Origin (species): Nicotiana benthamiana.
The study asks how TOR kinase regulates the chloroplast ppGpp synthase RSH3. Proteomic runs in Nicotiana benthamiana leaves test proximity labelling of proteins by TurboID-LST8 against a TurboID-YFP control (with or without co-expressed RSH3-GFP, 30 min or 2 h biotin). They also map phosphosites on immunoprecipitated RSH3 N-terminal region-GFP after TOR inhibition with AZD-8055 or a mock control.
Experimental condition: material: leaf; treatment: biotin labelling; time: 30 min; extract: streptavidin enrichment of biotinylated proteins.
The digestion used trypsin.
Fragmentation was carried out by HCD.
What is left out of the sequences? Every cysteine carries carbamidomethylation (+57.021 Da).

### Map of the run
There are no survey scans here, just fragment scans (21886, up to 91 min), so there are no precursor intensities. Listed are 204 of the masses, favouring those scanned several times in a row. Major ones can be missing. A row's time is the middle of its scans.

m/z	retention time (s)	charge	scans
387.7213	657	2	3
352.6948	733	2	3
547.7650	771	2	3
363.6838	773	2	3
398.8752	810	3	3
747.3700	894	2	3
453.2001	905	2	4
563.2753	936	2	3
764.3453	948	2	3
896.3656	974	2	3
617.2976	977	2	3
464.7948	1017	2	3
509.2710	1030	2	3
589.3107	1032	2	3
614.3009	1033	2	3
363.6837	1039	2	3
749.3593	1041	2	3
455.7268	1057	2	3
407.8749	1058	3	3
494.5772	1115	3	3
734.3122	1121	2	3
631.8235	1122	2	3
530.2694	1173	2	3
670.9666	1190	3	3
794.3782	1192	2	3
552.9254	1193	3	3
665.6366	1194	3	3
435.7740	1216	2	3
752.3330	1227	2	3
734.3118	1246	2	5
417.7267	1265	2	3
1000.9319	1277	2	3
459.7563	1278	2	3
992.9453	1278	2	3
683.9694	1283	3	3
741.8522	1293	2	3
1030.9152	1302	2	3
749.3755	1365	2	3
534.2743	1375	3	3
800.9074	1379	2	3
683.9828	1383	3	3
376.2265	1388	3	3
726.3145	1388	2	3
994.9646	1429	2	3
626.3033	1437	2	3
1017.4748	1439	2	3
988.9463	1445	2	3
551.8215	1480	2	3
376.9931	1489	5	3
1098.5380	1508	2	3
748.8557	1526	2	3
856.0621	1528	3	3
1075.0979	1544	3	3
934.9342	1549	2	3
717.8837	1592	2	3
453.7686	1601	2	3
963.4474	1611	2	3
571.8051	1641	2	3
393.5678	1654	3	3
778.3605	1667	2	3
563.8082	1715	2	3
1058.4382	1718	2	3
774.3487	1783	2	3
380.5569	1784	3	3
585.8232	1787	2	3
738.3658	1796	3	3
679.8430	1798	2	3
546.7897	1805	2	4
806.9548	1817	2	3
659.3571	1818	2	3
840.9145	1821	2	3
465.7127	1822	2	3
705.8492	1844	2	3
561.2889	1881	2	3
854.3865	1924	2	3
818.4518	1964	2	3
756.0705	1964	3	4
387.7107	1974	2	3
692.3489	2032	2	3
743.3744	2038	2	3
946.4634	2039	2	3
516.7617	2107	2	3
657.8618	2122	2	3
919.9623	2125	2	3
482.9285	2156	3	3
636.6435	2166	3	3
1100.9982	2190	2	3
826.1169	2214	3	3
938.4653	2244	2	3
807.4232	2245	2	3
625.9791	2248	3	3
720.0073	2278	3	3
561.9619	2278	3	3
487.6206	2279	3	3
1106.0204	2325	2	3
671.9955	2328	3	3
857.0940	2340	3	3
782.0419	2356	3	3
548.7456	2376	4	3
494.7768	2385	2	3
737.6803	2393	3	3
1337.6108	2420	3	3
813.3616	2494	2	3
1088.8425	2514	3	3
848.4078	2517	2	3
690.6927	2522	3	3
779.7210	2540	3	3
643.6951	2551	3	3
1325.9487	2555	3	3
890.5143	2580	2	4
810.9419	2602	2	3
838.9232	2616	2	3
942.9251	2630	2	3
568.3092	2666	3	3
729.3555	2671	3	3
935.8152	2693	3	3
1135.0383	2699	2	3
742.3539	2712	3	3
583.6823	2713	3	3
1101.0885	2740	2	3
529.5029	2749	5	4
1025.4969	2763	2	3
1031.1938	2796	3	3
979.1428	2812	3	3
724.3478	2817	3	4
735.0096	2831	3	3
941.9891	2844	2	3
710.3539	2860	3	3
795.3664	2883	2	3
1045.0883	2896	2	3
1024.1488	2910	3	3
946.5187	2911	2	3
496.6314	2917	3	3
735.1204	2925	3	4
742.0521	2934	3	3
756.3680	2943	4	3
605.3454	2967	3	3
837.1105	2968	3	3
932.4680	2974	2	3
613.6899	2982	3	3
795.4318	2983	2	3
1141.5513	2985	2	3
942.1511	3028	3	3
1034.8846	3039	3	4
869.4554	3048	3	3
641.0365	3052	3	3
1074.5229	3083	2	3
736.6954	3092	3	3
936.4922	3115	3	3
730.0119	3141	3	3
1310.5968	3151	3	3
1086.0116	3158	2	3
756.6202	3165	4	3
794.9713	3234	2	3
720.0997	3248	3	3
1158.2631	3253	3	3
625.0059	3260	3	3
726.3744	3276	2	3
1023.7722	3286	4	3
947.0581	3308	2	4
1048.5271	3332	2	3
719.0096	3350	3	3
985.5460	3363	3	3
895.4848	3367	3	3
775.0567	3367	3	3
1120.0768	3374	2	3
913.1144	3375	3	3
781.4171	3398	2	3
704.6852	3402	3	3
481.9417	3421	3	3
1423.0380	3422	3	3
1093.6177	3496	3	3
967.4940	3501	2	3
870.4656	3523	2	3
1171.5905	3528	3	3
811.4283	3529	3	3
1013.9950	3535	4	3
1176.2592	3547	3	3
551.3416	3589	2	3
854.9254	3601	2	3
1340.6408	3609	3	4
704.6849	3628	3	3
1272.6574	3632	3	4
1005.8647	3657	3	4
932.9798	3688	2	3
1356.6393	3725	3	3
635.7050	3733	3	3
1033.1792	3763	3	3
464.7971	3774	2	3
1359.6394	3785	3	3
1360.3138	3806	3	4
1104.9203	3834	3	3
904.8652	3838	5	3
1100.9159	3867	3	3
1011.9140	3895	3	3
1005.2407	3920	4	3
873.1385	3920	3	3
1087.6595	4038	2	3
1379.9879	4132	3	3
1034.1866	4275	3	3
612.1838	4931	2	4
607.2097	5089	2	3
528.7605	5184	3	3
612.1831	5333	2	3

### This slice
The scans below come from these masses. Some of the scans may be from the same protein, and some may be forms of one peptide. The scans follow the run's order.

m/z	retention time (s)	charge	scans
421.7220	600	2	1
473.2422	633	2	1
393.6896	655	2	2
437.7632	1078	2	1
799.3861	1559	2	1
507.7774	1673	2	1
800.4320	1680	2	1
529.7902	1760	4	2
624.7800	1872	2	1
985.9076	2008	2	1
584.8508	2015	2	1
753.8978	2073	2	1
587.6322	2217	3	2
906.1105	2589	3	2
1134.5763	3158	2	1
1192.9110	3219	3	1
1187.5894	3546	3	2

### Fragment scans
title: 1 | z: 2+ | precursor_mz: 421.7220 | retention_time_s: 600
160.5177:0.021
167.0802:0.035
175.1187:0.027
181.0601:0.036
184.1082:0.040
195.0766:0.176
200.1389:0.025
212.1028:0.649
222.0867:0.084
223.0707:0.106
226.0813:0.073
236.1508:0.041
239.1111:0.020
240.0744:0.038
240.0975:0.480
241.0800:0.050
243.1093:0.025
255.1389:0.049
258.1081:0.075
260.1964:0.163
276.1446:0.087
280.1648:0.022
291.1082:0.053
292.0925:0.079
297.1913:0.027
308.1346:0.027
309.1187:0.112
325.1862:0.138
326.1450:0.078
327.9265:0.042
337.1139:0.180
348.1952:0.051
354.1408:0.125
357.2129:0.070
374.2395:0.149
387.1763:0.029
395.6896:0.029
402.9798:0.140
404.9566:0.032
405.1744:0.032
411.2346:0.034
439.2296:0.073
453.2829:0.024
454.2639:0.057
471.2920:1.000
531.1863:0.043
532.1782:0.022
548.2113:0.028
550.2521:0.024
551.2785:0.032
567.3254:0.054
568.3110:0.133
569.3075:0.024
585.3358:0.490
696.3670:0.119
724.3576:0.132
Peak labels: 471.29 = y4 | 212.10 = int(NP) | 585.34 = y5 | 240.10 = b2-H2O | 260.20 = y2 | 374.24 = y3 | 325.19 = int(PNI) | 568.31 = y5-NH3 | 354.14 = b3-H2O | 696.37 = y6-NH3 | 326.15 = int(NPN) | 258.11 = b2 | 439.23 = int(NPNI) | 357.21 = y3-NH3 | 454.26 = y4-NH3 | 241.08 = b2-NH3 | 236.15 = y4²⁺ | 184.11 = int(NP-CO) | 243.11 = int(QN) | 453.28 = y4-H2O
Leading candidate: EQNPNIK
Posterior probability: 98%
Close rivals: none found

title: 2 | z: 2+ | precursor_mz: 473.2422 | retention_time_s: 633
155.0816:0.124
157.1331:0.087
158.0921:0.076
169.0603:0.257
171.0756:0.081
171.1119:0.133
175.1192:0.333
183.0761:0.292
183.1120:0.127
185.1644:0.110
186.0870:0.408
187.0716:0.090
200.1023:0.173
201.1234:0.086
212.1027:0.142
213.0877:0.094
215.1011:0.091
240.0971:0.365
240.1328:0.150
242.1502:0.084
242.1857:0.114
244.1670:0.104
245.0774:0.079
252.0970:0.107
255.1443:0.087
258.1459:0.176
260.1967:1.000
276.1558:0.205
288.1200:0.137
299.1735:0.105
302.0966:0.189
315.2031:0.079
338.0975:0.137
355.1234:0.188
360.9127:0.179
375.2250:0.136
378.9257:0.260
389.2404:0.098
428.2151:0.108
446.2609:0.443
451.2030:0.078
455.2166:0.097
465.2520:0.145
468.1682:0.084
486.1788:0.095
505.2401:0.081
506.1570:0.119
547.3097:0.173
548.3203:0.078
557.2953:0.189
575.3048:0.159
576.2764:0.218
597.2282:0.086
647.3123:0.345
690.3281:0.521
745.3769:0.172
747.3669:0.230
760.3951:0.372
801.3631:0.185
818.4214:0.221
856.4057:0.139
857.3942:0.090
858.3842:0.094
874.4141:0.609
Peak labels: 186.09 = b2 | 760.40 = y7 | 647.31 = y6 | 175.12 = y1 | 169.06 = b2-NH3 | 576.28 = y5 | 299.17 = b3 | 505.24 = y4 | 158.09 = a2
Leading candidate: GQLAADQSR
Posterior probability: 98%
Close rivals: none found

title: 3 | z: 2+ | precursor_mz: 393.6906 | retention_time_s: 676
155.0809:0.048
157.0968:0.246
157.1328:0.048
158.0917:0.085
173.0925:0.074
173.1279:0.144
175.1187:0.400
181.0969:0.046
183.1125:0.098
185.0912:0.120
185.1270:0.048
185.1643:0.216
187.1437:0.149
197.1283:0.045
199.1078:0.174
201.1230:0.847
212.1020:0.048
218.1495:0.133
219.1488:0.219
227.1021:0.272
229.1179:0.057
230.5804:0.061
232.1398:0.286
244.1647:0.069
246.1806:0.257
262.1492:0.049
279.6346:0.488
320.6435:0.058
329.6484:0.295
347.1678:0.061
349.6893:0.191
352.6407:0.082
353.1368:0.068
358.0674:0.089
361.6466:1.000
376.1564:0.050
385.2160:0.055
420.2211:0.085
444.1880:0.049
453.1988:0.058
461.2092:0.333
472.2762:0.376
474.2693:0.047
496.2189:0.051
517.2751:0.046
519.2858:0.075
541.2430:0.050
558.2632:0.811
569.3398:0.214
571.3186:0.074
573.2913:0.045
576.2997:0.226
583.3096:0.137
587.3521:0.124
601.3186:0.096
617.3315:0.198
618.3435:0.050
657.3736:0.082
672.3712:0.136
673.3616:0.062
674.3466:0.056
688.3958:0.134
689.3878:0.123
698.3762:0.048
Peak labels: 201.12 = a2 | 558.26 = y5 | 279.63 = y5²⁺ | 175.12 = y1 | 461.21 = y4 | 232.14 = y2 | 158.09 = y1-NH3 | 347.17 = y3 | 229.12 = b2 | 444.19 = y4-NH3
Leading candidate: DLPNDGR
Posterior probability: 95%
Close rivals: none found

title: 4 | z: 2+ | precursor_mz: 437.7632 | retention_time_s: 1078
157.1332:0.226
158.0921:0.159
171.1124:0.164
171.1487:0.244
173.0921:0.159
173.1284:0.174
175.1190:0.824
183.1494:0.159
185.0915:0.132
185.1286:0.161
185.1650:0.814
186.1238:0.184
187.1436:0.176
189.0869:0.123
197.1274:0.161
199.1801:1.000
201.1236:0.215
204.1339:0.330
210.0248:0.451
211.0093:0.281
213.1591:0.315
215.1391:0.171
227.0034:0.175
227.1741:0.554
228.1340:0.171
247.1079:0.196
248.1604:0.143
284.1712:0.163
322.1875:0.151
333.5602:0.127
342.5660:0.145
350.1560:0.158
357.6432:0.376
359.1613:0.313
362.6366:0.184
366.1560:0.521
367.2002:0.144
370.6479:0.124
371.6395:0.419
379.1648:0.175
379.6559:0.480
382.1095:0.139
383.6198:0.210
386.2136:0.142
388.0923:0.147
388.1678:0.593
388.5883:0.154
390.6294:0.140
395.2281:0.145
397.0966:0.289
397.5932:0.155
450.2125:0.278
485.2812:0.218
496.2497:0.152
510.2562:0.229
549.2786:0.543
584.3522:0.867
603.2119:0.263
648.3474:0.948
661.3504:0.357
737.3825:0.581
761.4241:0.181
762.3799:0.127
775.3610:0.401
Peak labels: 199.18 = a2 | 648.35 = y5 | 584.35 = y5-CH4SO | 175.12 = y1 | 227.17 = b2 | 549.28 = y4 | 450.21 = y3 | 485.28 = y4-CH4SO | 761.42 = y6 | 158.09 = y1-NH3 | 386.21 = y3-CH4SO
Leading candidate: LLVVM[Oxidation]QR
Posterior probability: 98%
Close rivals: none found

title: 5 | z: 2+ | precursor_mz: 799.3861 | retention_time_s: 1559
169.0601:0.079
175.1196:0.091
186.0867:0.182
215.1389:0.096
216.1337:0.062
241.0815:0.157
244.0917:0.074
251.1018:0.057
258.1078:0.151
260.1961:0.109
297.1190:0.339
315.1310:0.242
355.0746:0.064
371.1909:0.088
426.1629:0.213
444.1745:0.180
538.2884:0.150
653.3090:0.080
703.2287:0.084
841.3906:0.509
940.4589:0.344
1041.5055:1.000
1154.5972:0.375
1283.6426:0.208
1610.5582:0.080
Peak labels: 1041.51 = y9 | 841.39 = y7 | 1154.60 = y10 | 940.46 = y8 | 297.12 = b3-H2O | 315.13 = b3 | 426.16 = b4-H2O | 1283.64 = y11 | 186.09 = int(GQ) | 444.17 = b4 | 258.11 = int(QE) | 538.29 = y4 | 260.20 = y2 | 215.14 = int(IT) | 371.19 = int(QEI) | 653.31 = y5 | 169.06 = b2-H2O
Leading candidate: EGQEITVSTDYDLK
Posterior probability: 99%
Close rivals: none found

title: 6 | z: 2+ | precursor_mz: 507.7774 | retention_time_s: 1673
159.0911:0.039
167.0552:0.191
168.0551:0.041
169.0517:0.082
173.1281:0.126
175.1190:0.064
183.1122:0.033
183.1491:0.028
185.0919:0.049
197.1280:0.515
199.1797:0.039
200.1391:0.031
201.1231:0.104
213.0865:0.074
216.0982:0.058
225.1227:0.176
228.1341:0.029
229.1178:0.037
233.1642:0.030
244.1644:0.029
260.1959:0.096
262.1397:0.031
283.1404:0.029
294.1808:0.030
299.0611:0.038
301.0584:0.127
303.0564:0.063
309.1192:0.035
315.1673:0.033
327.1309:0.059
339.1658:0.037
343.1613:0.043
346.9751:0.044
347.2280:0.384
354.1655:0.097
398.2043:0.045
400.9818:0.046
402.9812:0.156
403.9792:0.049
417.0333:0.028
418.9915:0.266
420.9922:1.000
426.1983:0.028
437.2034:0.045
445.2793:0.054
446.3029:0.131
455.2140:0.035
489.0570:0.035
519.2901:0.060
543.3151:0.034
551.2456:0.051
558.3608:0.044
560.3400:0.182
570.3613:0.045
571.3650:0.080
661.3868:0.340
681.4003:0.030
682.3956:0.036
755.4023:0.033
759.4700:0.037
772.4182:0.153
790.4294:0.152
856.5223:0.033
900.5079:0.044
Peak labels: 197.13 = a2 | 347.23 = y3 | 661.39 = y6 | 560.34 = y5 | 225.12 = b2 | 772.42 = y7-H2O | 790.43 = y7 | 354.17 = b3 | 260.20 = y2 | 551.25 = b5-H2O | 437.20 = b4-H2O | 455.21 = b4 | 543.32 = y5-NH3 | 315.17 = int(TNV)
Leading candidate: [Gln->pyro-Glu]-QLETNVSLK
Posterior probability: 99%
Close rivals: none found

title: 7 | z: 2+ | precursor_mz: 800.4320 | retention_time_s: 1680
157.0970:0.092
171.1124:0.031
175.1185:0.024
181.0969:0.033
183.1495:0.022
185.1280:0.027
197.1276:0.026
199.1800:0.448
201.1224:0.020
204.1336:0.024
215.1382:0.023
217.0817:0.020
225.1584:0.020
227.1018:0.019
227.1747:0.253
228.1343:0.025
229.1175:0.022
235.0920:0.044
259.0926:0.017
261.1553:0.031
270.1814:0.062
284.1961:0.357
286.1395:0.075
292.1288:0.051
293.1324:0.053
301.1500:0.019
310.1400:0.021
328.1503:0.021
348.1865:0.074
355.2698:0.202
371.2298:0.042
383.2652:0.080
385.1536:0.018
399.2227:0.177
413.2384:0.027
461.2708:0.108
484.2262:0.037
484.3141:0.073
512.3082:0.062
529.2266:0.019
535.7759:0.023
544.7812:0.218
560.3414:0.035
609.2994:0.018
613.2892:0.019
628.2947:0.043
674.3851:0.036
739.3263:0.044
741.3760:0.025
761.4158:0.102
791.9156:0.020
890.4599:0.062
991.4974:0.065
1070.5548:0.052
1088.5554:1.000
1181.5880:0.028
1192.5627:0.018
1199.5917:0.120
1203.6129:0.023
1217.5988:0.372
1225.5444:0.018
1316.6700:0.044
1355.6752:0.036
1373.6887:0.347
Peak labels: 1088.56 = y11 | 199.18 = a2 | 1217.60 = y12 | 284.20 = b3 | 1373.69 = y14 | 227.17 = b2 | 544.78 = y11²⁺ | 355.27 = a4 | 399.22 = int(IGVE) | 1199.59 = y12-H2O | 461.27 = y5 | 761.42 = y8 | 157.10 = int(GV) | 383.27 = b4 | 286.14 = int(GVE) | 348.19 = y4 | 484.31 = a5 | 991.50 = y10 | 512.31 = b5 | 890.46 = y9 | 270.18 = int(IGV) | 1070.55 = y11-H2O | 1316.67 = y13 | 628.29 = int(PTESNV) | 1355.68 = y14-H2O | 674.39 = y7 | 560.34 = y6 | 171.11 = int(IG) | 261.16 = y3 | 204.13 = y2 | 535.78 = y11-H2O²⁺ | 229.12 = int(VE) | 310.14 = int(EPT-H2O) | 328.15 = int(EPT) | 791.92 = precursor-NH3²⁺ | 217.08 = int(ES) | 201.12 = int(LS) | 227.10 = int(EP) | 301.15 = int(SNV) | 529.23 = int(PTESN) | 609.30 = y12²⁺
Leading candidate: IIGVEPTESNVLSGGK
Posterior probability: 99%
Close rivals: none found

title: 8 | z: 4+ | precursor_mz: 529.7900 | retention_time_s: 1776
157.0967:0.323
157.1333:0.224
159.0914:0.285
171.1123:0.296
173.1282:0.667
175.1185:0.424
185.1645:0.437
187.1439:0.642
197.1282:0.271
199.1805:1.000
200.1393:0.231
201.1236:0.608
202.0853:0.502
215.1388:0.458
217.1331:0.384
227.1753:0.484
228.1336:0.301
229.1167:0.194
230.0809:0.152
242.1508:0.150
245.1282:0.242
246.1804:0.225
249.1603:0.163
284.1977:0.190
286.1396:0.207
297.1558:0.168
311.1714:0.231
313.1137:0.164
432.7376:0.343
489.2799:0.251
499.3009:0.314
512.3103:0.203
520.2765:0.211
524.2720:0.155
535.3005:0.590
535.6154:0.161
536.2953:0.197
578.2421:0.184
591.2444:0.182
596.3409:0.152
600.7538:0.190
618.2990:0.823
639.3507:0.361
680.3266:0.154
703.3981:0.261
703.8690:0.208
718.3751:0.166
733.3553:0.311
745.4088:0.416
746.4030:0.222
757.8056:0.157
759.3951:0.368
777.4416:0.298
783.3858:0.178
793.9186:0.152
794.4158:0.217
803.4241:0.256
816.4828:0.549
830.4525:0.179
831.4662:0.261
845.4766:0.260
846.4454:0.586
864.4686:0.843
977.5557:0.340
Compared with scan 7, this peptide measures about 516.28 Da heavier. Recurring here: scan 7's b2, b3 and b5. Shifted by that mass: scan 7's y3 to 777.44 (y8 here), y4 to 864.47 (y9 here), y5 to 977.56 (y10 here).
Peak labels: 199.18 = a2 | 864.47 = y9 | 535.30 = y5 | 846.45 = y9-H2O | 227.18 = b2 | 639.35 = y13²⁺ | 432.74 = y9²⁺ | 977.56 = y10 | 777.44 = y8 | 703.40 = y7-NH3 | 489.28 = y10²⁺ | 794.42 = y16-NH3²⁺ | 703.87 = y14²⁺ | 286.14 = int(GVE) | 512.31 = b5 | 284.20 = b3 | 535.62 = y16³⁺ | 793.92 = y16-H2O²⁺
Leading candidate: IIGVEPTESNVLSGGKPGPHK
Posterior probability: 90%
Close rivals: none found

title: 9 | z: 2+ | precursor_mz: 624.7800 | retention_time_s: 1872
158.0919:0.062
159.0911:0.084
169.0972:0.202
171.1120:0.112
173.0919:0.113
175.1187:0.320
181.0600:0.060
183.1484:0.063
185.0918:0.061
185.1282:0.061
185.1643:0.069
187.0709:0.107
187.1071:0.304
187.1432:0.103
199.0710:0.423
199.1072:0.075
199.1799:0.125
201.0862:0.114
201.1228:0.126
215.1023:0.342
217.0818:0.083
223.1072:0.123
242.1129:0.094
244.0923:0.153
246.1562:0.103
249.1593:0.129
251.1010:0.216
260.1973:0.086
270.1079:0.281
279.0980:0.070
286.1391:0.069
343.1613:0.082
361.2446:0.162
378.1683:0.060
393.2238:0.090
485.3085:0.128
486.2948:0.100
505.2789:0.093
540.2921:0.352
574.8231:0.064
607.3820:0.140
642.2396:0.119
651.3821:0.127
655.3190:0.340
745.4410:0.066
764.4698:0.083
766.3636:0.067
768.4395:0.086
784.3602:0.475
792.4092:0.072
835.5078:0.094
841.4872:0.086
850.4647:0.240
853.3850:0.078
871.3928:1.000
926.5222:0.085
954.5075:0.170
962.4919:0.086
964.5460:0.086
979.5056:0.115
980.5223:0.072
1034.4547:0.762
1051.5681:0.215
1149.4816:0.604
Peak labels: 871.39 = y7 | 1034.45 = y8 | 1149.48 = y9 | 784.36 = y6 | 199.07 = int(SE-H2O) | 540.29 = y4 | 215.10 = b2 | 655.32 = y5 | 175.12 = y1 | 187.11 = a2 | 251.10 = int(YS) | 223.11 = int(YS-CO) | 246.16 = y2 | 393.22 = y3 | 217.08 = int(SE) | 853.39 = y7-H2O | 279.10 = int(DY) | 158.09 = y1-NH3 | 378.17 = b3
Leading candidate: VDYSEDFFAR
Posterior probability: 99%
Close rivals: none found

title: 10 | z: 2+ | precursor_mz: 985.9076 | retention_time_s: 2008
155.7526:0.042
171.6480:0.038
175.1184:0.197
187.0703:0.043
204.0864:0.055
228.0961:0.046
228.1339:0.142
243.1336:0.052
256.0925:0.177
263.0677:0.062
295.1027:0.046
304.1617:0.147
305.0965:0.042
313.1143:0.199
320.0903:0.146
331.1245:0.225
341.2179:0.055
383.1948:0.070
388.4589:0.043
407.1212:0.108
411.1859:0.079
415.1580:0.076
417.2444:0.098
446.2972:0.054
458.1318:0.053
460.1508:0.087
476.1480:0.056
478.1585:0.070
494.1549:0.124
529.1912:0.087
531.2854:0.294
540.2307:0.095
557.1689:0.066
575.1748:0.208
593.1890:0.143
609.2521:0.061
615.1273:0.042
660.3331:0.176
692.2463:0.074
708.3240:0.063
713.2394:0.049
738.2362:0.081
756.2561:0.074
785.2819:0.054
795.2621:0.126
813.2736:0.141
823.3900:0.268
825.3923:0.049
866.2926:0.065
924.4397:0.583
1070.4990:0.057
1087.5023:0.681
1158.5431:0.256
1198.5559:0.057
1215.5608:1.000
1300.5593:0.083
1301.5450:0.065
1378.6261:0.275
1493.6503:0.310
Peak labels: 1215.56 = y10 | 1087.50 = y8 | 924.44 = y7 | 1493.65 = y12 | 531.29 = y4 | 1378.63 = y11 | 823.39 = y6 | 1158.54 = y9 | 175.12 = y1 | 660.33 = y5 | 304.16 = y2 | 228.13 = int(NL) | 417.24 = y3 | 243.13 = int(LE)
Leading candidate: GSSGGMDYGAYTYENLER via the M+1 peak
Posterior probability: 90%
Close rivals: none found

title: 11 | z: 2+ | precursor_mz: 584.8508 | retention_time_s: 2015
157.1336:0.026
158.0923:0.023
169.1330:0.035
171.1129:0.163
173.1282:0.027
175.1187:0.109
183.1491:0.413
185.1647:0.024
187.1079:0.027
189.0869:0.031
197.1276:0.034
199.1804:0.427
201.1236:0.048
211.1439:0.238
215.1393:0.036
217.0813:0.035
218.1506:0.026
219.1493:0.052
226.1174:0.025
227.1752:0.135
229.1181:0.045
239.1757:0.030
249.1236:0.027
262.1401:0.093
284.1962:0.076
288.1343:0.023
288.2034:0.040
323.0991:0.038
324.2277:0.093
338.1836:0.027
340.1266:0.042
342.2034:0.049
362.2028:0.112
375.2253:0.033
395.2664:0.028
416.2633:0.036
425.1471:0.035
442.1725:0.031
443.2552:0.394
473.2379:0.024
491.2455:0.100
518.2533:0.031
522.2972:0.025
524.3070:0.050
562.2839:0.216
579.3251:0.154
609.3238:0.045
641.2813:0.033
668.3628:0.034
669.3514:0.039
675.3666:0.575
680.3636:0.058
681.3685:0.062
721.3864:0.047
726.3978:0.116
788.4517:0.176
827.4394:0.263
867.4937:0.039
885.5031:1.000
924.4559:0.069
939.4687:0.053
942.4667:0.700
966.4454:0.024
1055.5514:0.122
Peak labels: 885.50 = y9 | 675.37 = y7 | 183.15 = int(IP-CO) | 443.26 = y9²⁺ | 211.14 = int(IP) | 562.28 = y6 | 788.45 = y8 | 171.11 = b2 | 362.20 = y4 | 491.25 = y5 | 324.23 = int(LIP) | 284.20 = b3 | 524.31 = int(PILAE) | 201.12 = y2-NH3 | 867.49 = y9-H2O | 395.27 = int(PILA) | 338.18 = y7²⁺ | 218.15 = y2 | 473.24 = y5-H2O
Leading candidate: GLIPILAEGSAK
Posterior probability: 50%
Close rivals: GLIPLLAEGSAK [50%]
The sequence fits with Ile and with Leu.
Probable second peptide in the scan: LLDTFYQIR (2+, m/z 584.82): 175.12 = y1 | 227.18 = b2 | 288.20 = y2 | 342.20 = b3 | 416.26 = y3 | 579.33 = y4 | 726.40 = y5 | 827.44 = y6 | 942.47 = y7 | 1055.55 = y8

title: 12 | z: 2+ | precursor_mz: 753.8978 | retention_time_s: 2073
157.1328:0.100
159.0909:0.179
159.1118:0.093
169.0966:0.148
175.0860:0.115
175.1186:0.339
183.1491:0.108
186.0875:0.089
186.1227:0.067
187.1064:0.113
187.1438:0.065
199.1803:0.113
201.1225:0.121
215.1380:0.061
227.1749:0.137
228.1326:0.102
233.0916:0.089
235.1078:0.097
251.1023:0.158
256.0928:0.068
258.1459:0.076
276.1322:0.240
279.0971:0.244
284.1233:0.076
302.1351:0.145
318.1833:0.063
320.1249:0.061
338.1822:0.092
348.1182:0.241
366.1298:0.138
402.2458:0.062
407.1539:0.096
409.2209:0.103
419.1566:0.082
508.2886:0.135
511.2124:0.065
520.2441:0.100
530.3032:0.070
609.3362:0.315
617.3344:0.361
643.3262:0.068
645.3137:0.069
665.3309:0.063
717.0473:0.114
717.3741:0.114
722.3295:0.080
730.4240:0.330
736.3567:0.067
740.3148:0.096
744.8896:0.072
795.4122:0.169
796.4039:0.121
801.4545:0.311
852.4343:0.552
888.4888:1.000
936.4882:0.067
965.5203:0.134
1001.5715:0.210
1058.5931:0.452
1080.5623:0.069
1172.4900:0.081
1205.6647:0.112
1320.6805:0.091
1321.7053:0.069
Peak labels: 888.49 = y8 | 1058.59 = y10 | 617.33 = y5 | 175.12 = y1 | 730.42 = y6 | 801.45 = y7 | 1001.57 = y9 | 169.10 = b2-H2O | 302.14 = b3 | 201.12 = int(LS) | 187.11 = b2 | 1205.66 = y11 | 228.13 = int(QV) | 407.15 = int(SDFG) | 159.11 = a2 | 1320.68 = y12 | 284.12 = b3-H2O | 258.15 = int(GLS) | 744.89 = precursor-H2O²⁺ | 530.30 = y4 | 318.18 = int(FGL) | 402.25 = y3 | 320.12 = int(DFG)
Leading candidate: VSDFGLSALSQQVR
Posterior probability: 99%
Close rivals: none found

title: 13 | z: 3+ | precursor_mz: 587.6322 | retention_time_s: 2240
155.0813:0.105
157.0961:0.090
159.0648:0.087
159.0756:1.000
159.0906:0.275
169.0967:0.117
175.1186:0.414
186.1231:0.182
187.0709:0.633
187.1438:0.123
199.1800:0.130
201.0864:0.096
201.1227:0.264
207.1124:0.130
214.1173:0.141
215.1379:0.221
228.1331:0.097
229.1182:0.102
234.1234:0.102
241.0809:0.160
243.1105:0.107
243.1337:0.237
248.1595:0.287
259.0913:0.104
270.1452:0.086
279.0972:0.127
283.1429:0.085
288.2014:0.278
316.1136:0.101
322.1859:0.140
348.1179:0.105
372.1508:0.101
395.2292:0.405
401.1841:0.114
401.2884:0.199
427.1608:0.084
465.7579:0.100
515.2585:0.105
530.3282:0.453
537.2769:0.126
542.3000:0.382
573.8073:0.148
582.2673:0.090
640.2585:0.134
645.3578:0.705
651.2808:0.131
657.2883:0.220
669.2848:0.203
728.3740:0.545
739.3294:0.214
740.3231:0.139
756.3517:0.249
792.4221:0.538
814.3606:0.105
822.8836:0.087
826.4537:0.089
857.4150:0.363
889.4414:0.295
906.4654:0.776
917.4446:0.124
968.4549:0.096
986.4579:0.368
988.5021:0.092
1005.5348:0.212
Peak labels: 906.47 = y7 | 645.36 = y5 | 792.42 = y6 | 530.33 = y4 | 175.12 = y1 | 889.44 = y7-NH3 | 288.20 = y2 | 201.12 = a2 | 756.35 = b7 | 657.29 = b6 | 739.33 = b7-NH3 | 1005.53 = y8 | 401.29 = y3 | 640.26 = b6-NH3 | 229.12 = b2 | 372.15 = int(ENQ) | 988.50 = y8-NH3
Leading candidate: VENQEGVVNFDEILR
Posterior probability: 99%
Close rivals: none found
Probable second peptide in the scan: DAEEWFFTK (2+, m/z 586.77): 187.07 = b2 | 248.16 = y2 | 316.11 = b3 | 395.23 = y3 | 542.30 = y4 | 728.37 = y5 | 857.42 = y6 | 986.46 = y7

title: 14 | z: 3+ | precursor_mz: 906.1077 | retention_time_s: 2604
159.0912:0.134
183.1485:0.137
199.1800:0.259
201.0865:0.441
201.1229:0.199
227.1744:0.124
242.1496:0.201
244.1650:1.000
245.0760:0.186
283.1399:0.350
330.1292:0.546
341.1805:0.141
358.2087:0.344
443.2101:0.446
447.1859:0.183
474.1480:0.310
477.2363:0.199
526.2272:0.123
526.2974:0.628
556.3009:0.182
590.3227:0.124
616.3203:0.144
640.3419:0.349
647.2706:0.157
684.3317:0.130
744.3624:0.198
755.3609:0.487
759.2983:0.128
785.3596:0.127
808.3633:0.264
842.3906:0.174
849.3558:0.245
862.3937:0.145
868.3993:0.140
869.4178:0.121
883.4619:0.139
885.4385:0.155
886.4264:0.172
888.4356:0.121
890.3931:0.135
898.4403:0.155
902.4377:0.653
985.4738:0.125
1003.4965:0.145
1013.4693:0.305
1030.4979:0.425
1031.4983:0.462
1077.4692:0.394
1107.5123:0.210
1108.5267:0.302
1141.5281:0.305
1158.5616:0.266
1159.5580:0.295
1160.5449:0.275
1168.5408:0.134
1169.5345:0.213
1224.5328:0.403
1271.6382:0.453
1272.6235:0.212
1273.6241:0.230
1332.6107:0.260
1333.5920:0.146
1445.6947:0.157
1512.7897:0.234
Peak labels: 244.17 = y2 | 902.44 = y8 | 526.30 = y5 | 330.13 = b3 | 755.36 = y7 | 1031.50 = y9 M+1 | 1271.64 = y11 | 443.21 = b4 | 201.09 = b2 | 1030.50 = y9 | 283.14 = int(NPA) | 640.34 = y6 | 358.21 = y3 | 1013.47 = y9-NH3 | 1141.53 = y10-NH3 | 1159.56 = y10 M+1 | 1158.56 = y10 | 1332.61 = b12 | 199.18 = int(IL-CO) | 1169.53 = b11 | 242.15 = int(LQ) | 447.19 = int(PDAY) | 556.30 = b5 | 886.43 = b8 | 1445.69 = b13 | 341.18 = y3-NH3 | 868.40 = b8-H2O | 785.36 = b7 | 227.17 = int(IL)
Leading candidate: AEEILNN[Deamidated]TPDAYILQQFDNPANPK
Posterior probability: 60%
Close rivals: AEEILN[Deamidated]NTPDAYILQQFDNPANPK [35%]
Positional isomers that this scan does not fully resolve.

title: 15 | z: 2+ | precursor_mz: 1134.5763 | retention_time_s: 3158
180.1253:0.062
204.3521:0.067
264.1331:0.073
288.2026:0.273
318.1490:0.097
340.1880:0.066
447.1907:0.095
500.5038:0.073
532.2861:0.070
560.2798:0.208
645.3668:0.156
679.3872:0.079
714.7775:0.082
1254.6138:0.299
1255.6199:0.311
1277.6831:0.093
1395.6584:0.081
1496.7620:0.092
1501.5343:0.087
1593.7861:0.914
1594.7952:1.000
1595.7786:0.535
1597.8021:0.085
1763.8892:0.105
Peak labels: 1594.80 = y12 M+1 | 1593.79 = y12 | 1255.62 = y9 M+1 | 1254.61 = y9 | 288.20 = y2 | 560.28 = b5 | 1763.89 = y14 | 318.15 = int(M[Oxidation]GL) | 447.19 = int(LEM[Oxidation]G) | 1496.76 = y11 | 679.39 = y5 | 340.19 = int(PLE)
Leading candidate: ILEM[Oxidation]GLPLEPYEWYLDLR via the M+2 peak
Posterior probability: 90%
Close rivals: none found

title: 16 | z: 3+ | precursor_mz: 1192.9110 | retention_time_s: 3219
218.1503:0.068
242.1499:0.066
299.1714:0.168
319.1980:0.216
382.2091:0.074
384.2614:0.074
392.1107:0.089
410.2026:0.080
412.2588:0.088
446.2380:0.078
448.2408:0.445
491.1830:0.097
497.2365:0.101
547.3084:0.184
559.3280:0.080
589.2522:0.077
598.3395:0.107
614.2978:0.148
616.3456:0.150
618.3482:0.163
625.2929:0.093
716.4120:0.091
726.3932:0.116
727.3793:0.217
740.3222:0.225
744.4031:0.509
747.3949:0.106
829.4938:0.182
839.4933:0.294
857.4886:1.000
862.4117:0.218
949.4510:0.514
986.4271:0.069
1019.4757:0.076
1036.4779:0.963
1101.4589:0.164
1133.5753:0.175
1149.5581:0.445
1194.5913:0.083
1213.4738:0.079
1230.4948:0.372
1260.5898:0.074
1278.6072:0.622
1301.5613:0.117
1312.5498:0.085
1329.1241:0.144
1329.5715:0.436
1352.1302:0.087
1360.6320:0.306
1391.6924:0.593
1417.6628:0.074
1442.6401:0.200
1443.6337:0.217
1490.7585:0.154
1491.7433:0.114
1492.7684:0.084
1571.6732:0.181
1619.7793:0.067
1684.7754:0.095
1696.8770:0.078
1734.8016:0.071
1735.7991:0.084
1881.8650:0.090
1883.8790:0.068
Peak labels: 857.49 = b9 | 1036.48 = y10 | 1278.61 = y12 | 1391.69 = y13 | 949.45 = y9 | 744.40 = b8 | 448.24 = y4 | 1149.56 = y11 | 1360.63 = y25²⁺ | 862.41 = y8 | 727.38 = b8-NH3 | 319.20 = y3 | 547.31 = y5 | 829.49 = a9 | 299.17 = b3 | 618.35 = y6 | 1490.76 = y14 | 726.39 = b8-H2O | 747.39 = y7 | 497.24 = int(PGNLD) | 491.18 = int(VM[Oxidation]DE) | 625.29 = int(PGNLDQ) | 716.41 = a8 | 1881.87 = y17 | 392.11 = int(M[Oxidation]DE) | 412.26 = b4 | 1260.59 = y12-H2O | 382.21 = int(IPGN) | 384.26 = a4 | 218.15 = y2 | 242.15 = b2
Leading candidate: IQGIGAGFIPGNLDQDVM[Oxidation]DEVIEISSDEAVETAK
Posterior probability: 99%
Close rivals: none found

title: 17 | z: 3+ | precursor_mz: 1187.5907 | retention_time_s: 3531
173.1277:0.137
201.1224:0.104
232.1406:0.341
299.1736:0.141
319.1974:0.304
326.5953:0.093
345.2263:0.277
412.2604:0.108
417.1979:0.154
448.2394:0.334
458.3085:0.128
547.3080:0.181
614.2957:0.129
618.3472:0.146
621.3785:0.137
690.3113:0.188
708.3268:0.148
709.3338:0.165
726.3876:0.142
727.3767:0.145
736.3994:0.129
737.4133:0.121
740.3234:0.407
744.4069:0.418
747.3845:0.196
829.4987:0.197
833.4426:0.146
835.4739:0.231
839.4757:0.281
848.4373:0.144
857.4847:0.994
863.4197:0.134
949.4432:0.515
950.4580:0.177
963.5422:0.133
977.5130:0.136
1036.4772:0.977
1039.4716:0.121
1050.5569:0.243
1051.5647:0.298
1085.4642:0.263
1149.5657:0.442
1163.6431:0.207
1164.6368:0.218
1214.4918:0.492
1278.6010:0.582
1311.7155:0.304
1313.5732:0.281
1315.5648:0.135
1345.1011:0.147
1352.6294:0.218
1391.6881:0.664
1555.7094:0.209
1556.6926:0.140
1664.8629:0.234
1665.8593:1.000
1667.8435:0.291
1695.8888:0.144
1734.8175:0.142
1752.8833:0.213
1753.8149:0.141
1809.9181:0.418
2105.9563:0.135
Compared with scan 16, this peptide measures about 15.96 Da lighter. Shared peaks include scan 16's y5, y6, y7, y9, y10, y11, y12 and y13. Moved by the same mass, divided by the ion's charge: scan 16's y25²⁺ to 1352.63.
Peak labels: 857.48 = b9 | 1036.48 = y10 | 1391.69 = y13 | 1278.60 = y12 | 949.44 = y9 | 1149.57 = y11 | 744.41 = b8 | 448.24 = y4 | 319.20 = y3 | 839.48 = b9-H2O | 1352.63 = y25²⁺ | 747.38 = y7 | 547.31 = y5 | 618.35 = y6 | 727.38 = b8-NH3 | 1695.89 = b17 | 726.39 = b8-H2O | 1734.82 = y16 | 299.17 = b3 | 412.26 = b4 | 201.12 = y2-NH3
Leading candidate: IQGIGAGFIPGNLDQDVMDEVIEISSDEAVETAK
Posterior probability: 90%
Close rivals: none found
Probable second peptide in the scan: SITDFGSPEQFLSQVDYLLGR (2+, m/z 1186.59): 232.14 = y2 | 345.23 = y3 | 417.20 = b4 | 458.31 = y4 | 736.40 = y6 | 1050.56 = y9 | 1163.64 = y10 | 1664.86 = y14

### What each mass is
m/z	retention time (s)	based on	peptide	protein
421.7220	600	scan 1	EQNPNIK	Cysteine synthase (A0A1U7W303)
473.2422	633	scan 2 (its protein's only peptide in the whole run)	GQLAADQSR	Acyl-CoA-binding domain-containing protein 4 (A0A1U7XJQ9) (rests on one peptide)
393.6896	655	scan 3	DLPNDGR	Pyruvate kinase (A0A1U7WKB6)
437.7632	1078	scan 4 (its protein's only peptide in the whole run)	LLVVM[Oxidation]QR	5'-nucleotidase domain-containing protein 4 isoform X1 (A0A1U7VLG3) (rests on one peptide)
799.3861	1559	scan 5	EGQEITVSTDYDLK	Pyruvate kinase (A0A1U7WKB6)
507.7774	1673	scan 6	[Gln->pyro-Glu]-QLETNVSLK	GDP-mannose 3,5-epimerase 1-like (A0A1U7VUE1)
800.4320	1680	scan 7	IIGVEPTESNVLSGGK	Cysteine synthase (A0A1U7W303)
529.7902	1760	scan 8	IIGVEPTESNVLSGGKPGPHK	Cysteine synthase (A0A1U7W303)
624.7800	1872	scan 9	VDYSEDFFAR	asparagine--tRNA ligase (A0A1U7VGB4)
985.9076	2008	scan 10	GSSGGMDYGAYTYENLER via the M+1 peak	GDP-mannose 3,5-epimerase 1-like (A0A1U7VUE1)
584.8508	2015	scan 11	GLIPILAEGSAK (I or L uncertain)	Pyruvate kinase (A0A1U7WKB6)
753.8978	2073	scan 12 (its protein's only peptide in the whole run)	VSDFGLSALSQQVR	non-specific serine/threonine protein kinase (A0A1U7VZ00) (rests on one peptide)
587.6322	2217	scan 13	VENQEGVVNFDEILR	Pyruvate kinase (A0A1U7WKB6)
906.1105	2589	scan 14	AEEILNN[Deamidated]TPDAYILQQFDNPANPK (site uncertain)	Cysteine synthase (A0A1U7W303)
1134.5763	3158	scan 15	ILEM[Oxidation]GLPLEPYEWYLDLR via the M+2 peak	asparagine--tRNA ligase (A0A1U7VGB4)
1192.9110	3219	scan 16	IQGIGAGFIPGNLDQDVM[Oxidation]DEVIEISSDEAVETAK	Cysteine synthase (A0A1U7W303)
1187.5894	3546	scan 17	IQGIGAGFIPGNLDQDVMDEVIEISSDEAVETAK	Cysteine synthase (A0A1U7W303)

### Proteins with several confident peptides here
- Scans 1, 7, 8, 14, 16 and 17: 5 peptides of Cysteine synthase (LOC104219371, A0A1U7W303, Nicotiana sylvestris). These scans cover residues 197-220 and 260-321 of its 387 residues.
- Scans 3, 5, 11 and 13: 4 peptides of Pyruvate kinase (LOC104225052, A0A1U7WKB6, Nicotiana sylvestris). These scans cover residues 12-18, 105-118, 241-255 and 451-462 of its 510 residues.
- Scans 6 and 10: 2 peptides of GDP-mannose 3,5-epimerase 1-like (LOC104217072, A0A1U7VUE1, Nicotiana sylvestris). These scans cover residues 2-19 and 152-160 of its 376 residues.
- Scans 9 and 15: 2 peptides of asparagine--tRNA ligase (LOC104216951, A0A1U7VGB4, Nicotiana sylvestris). These scans cover residues 309-318 and 523-540 of its 582 residues.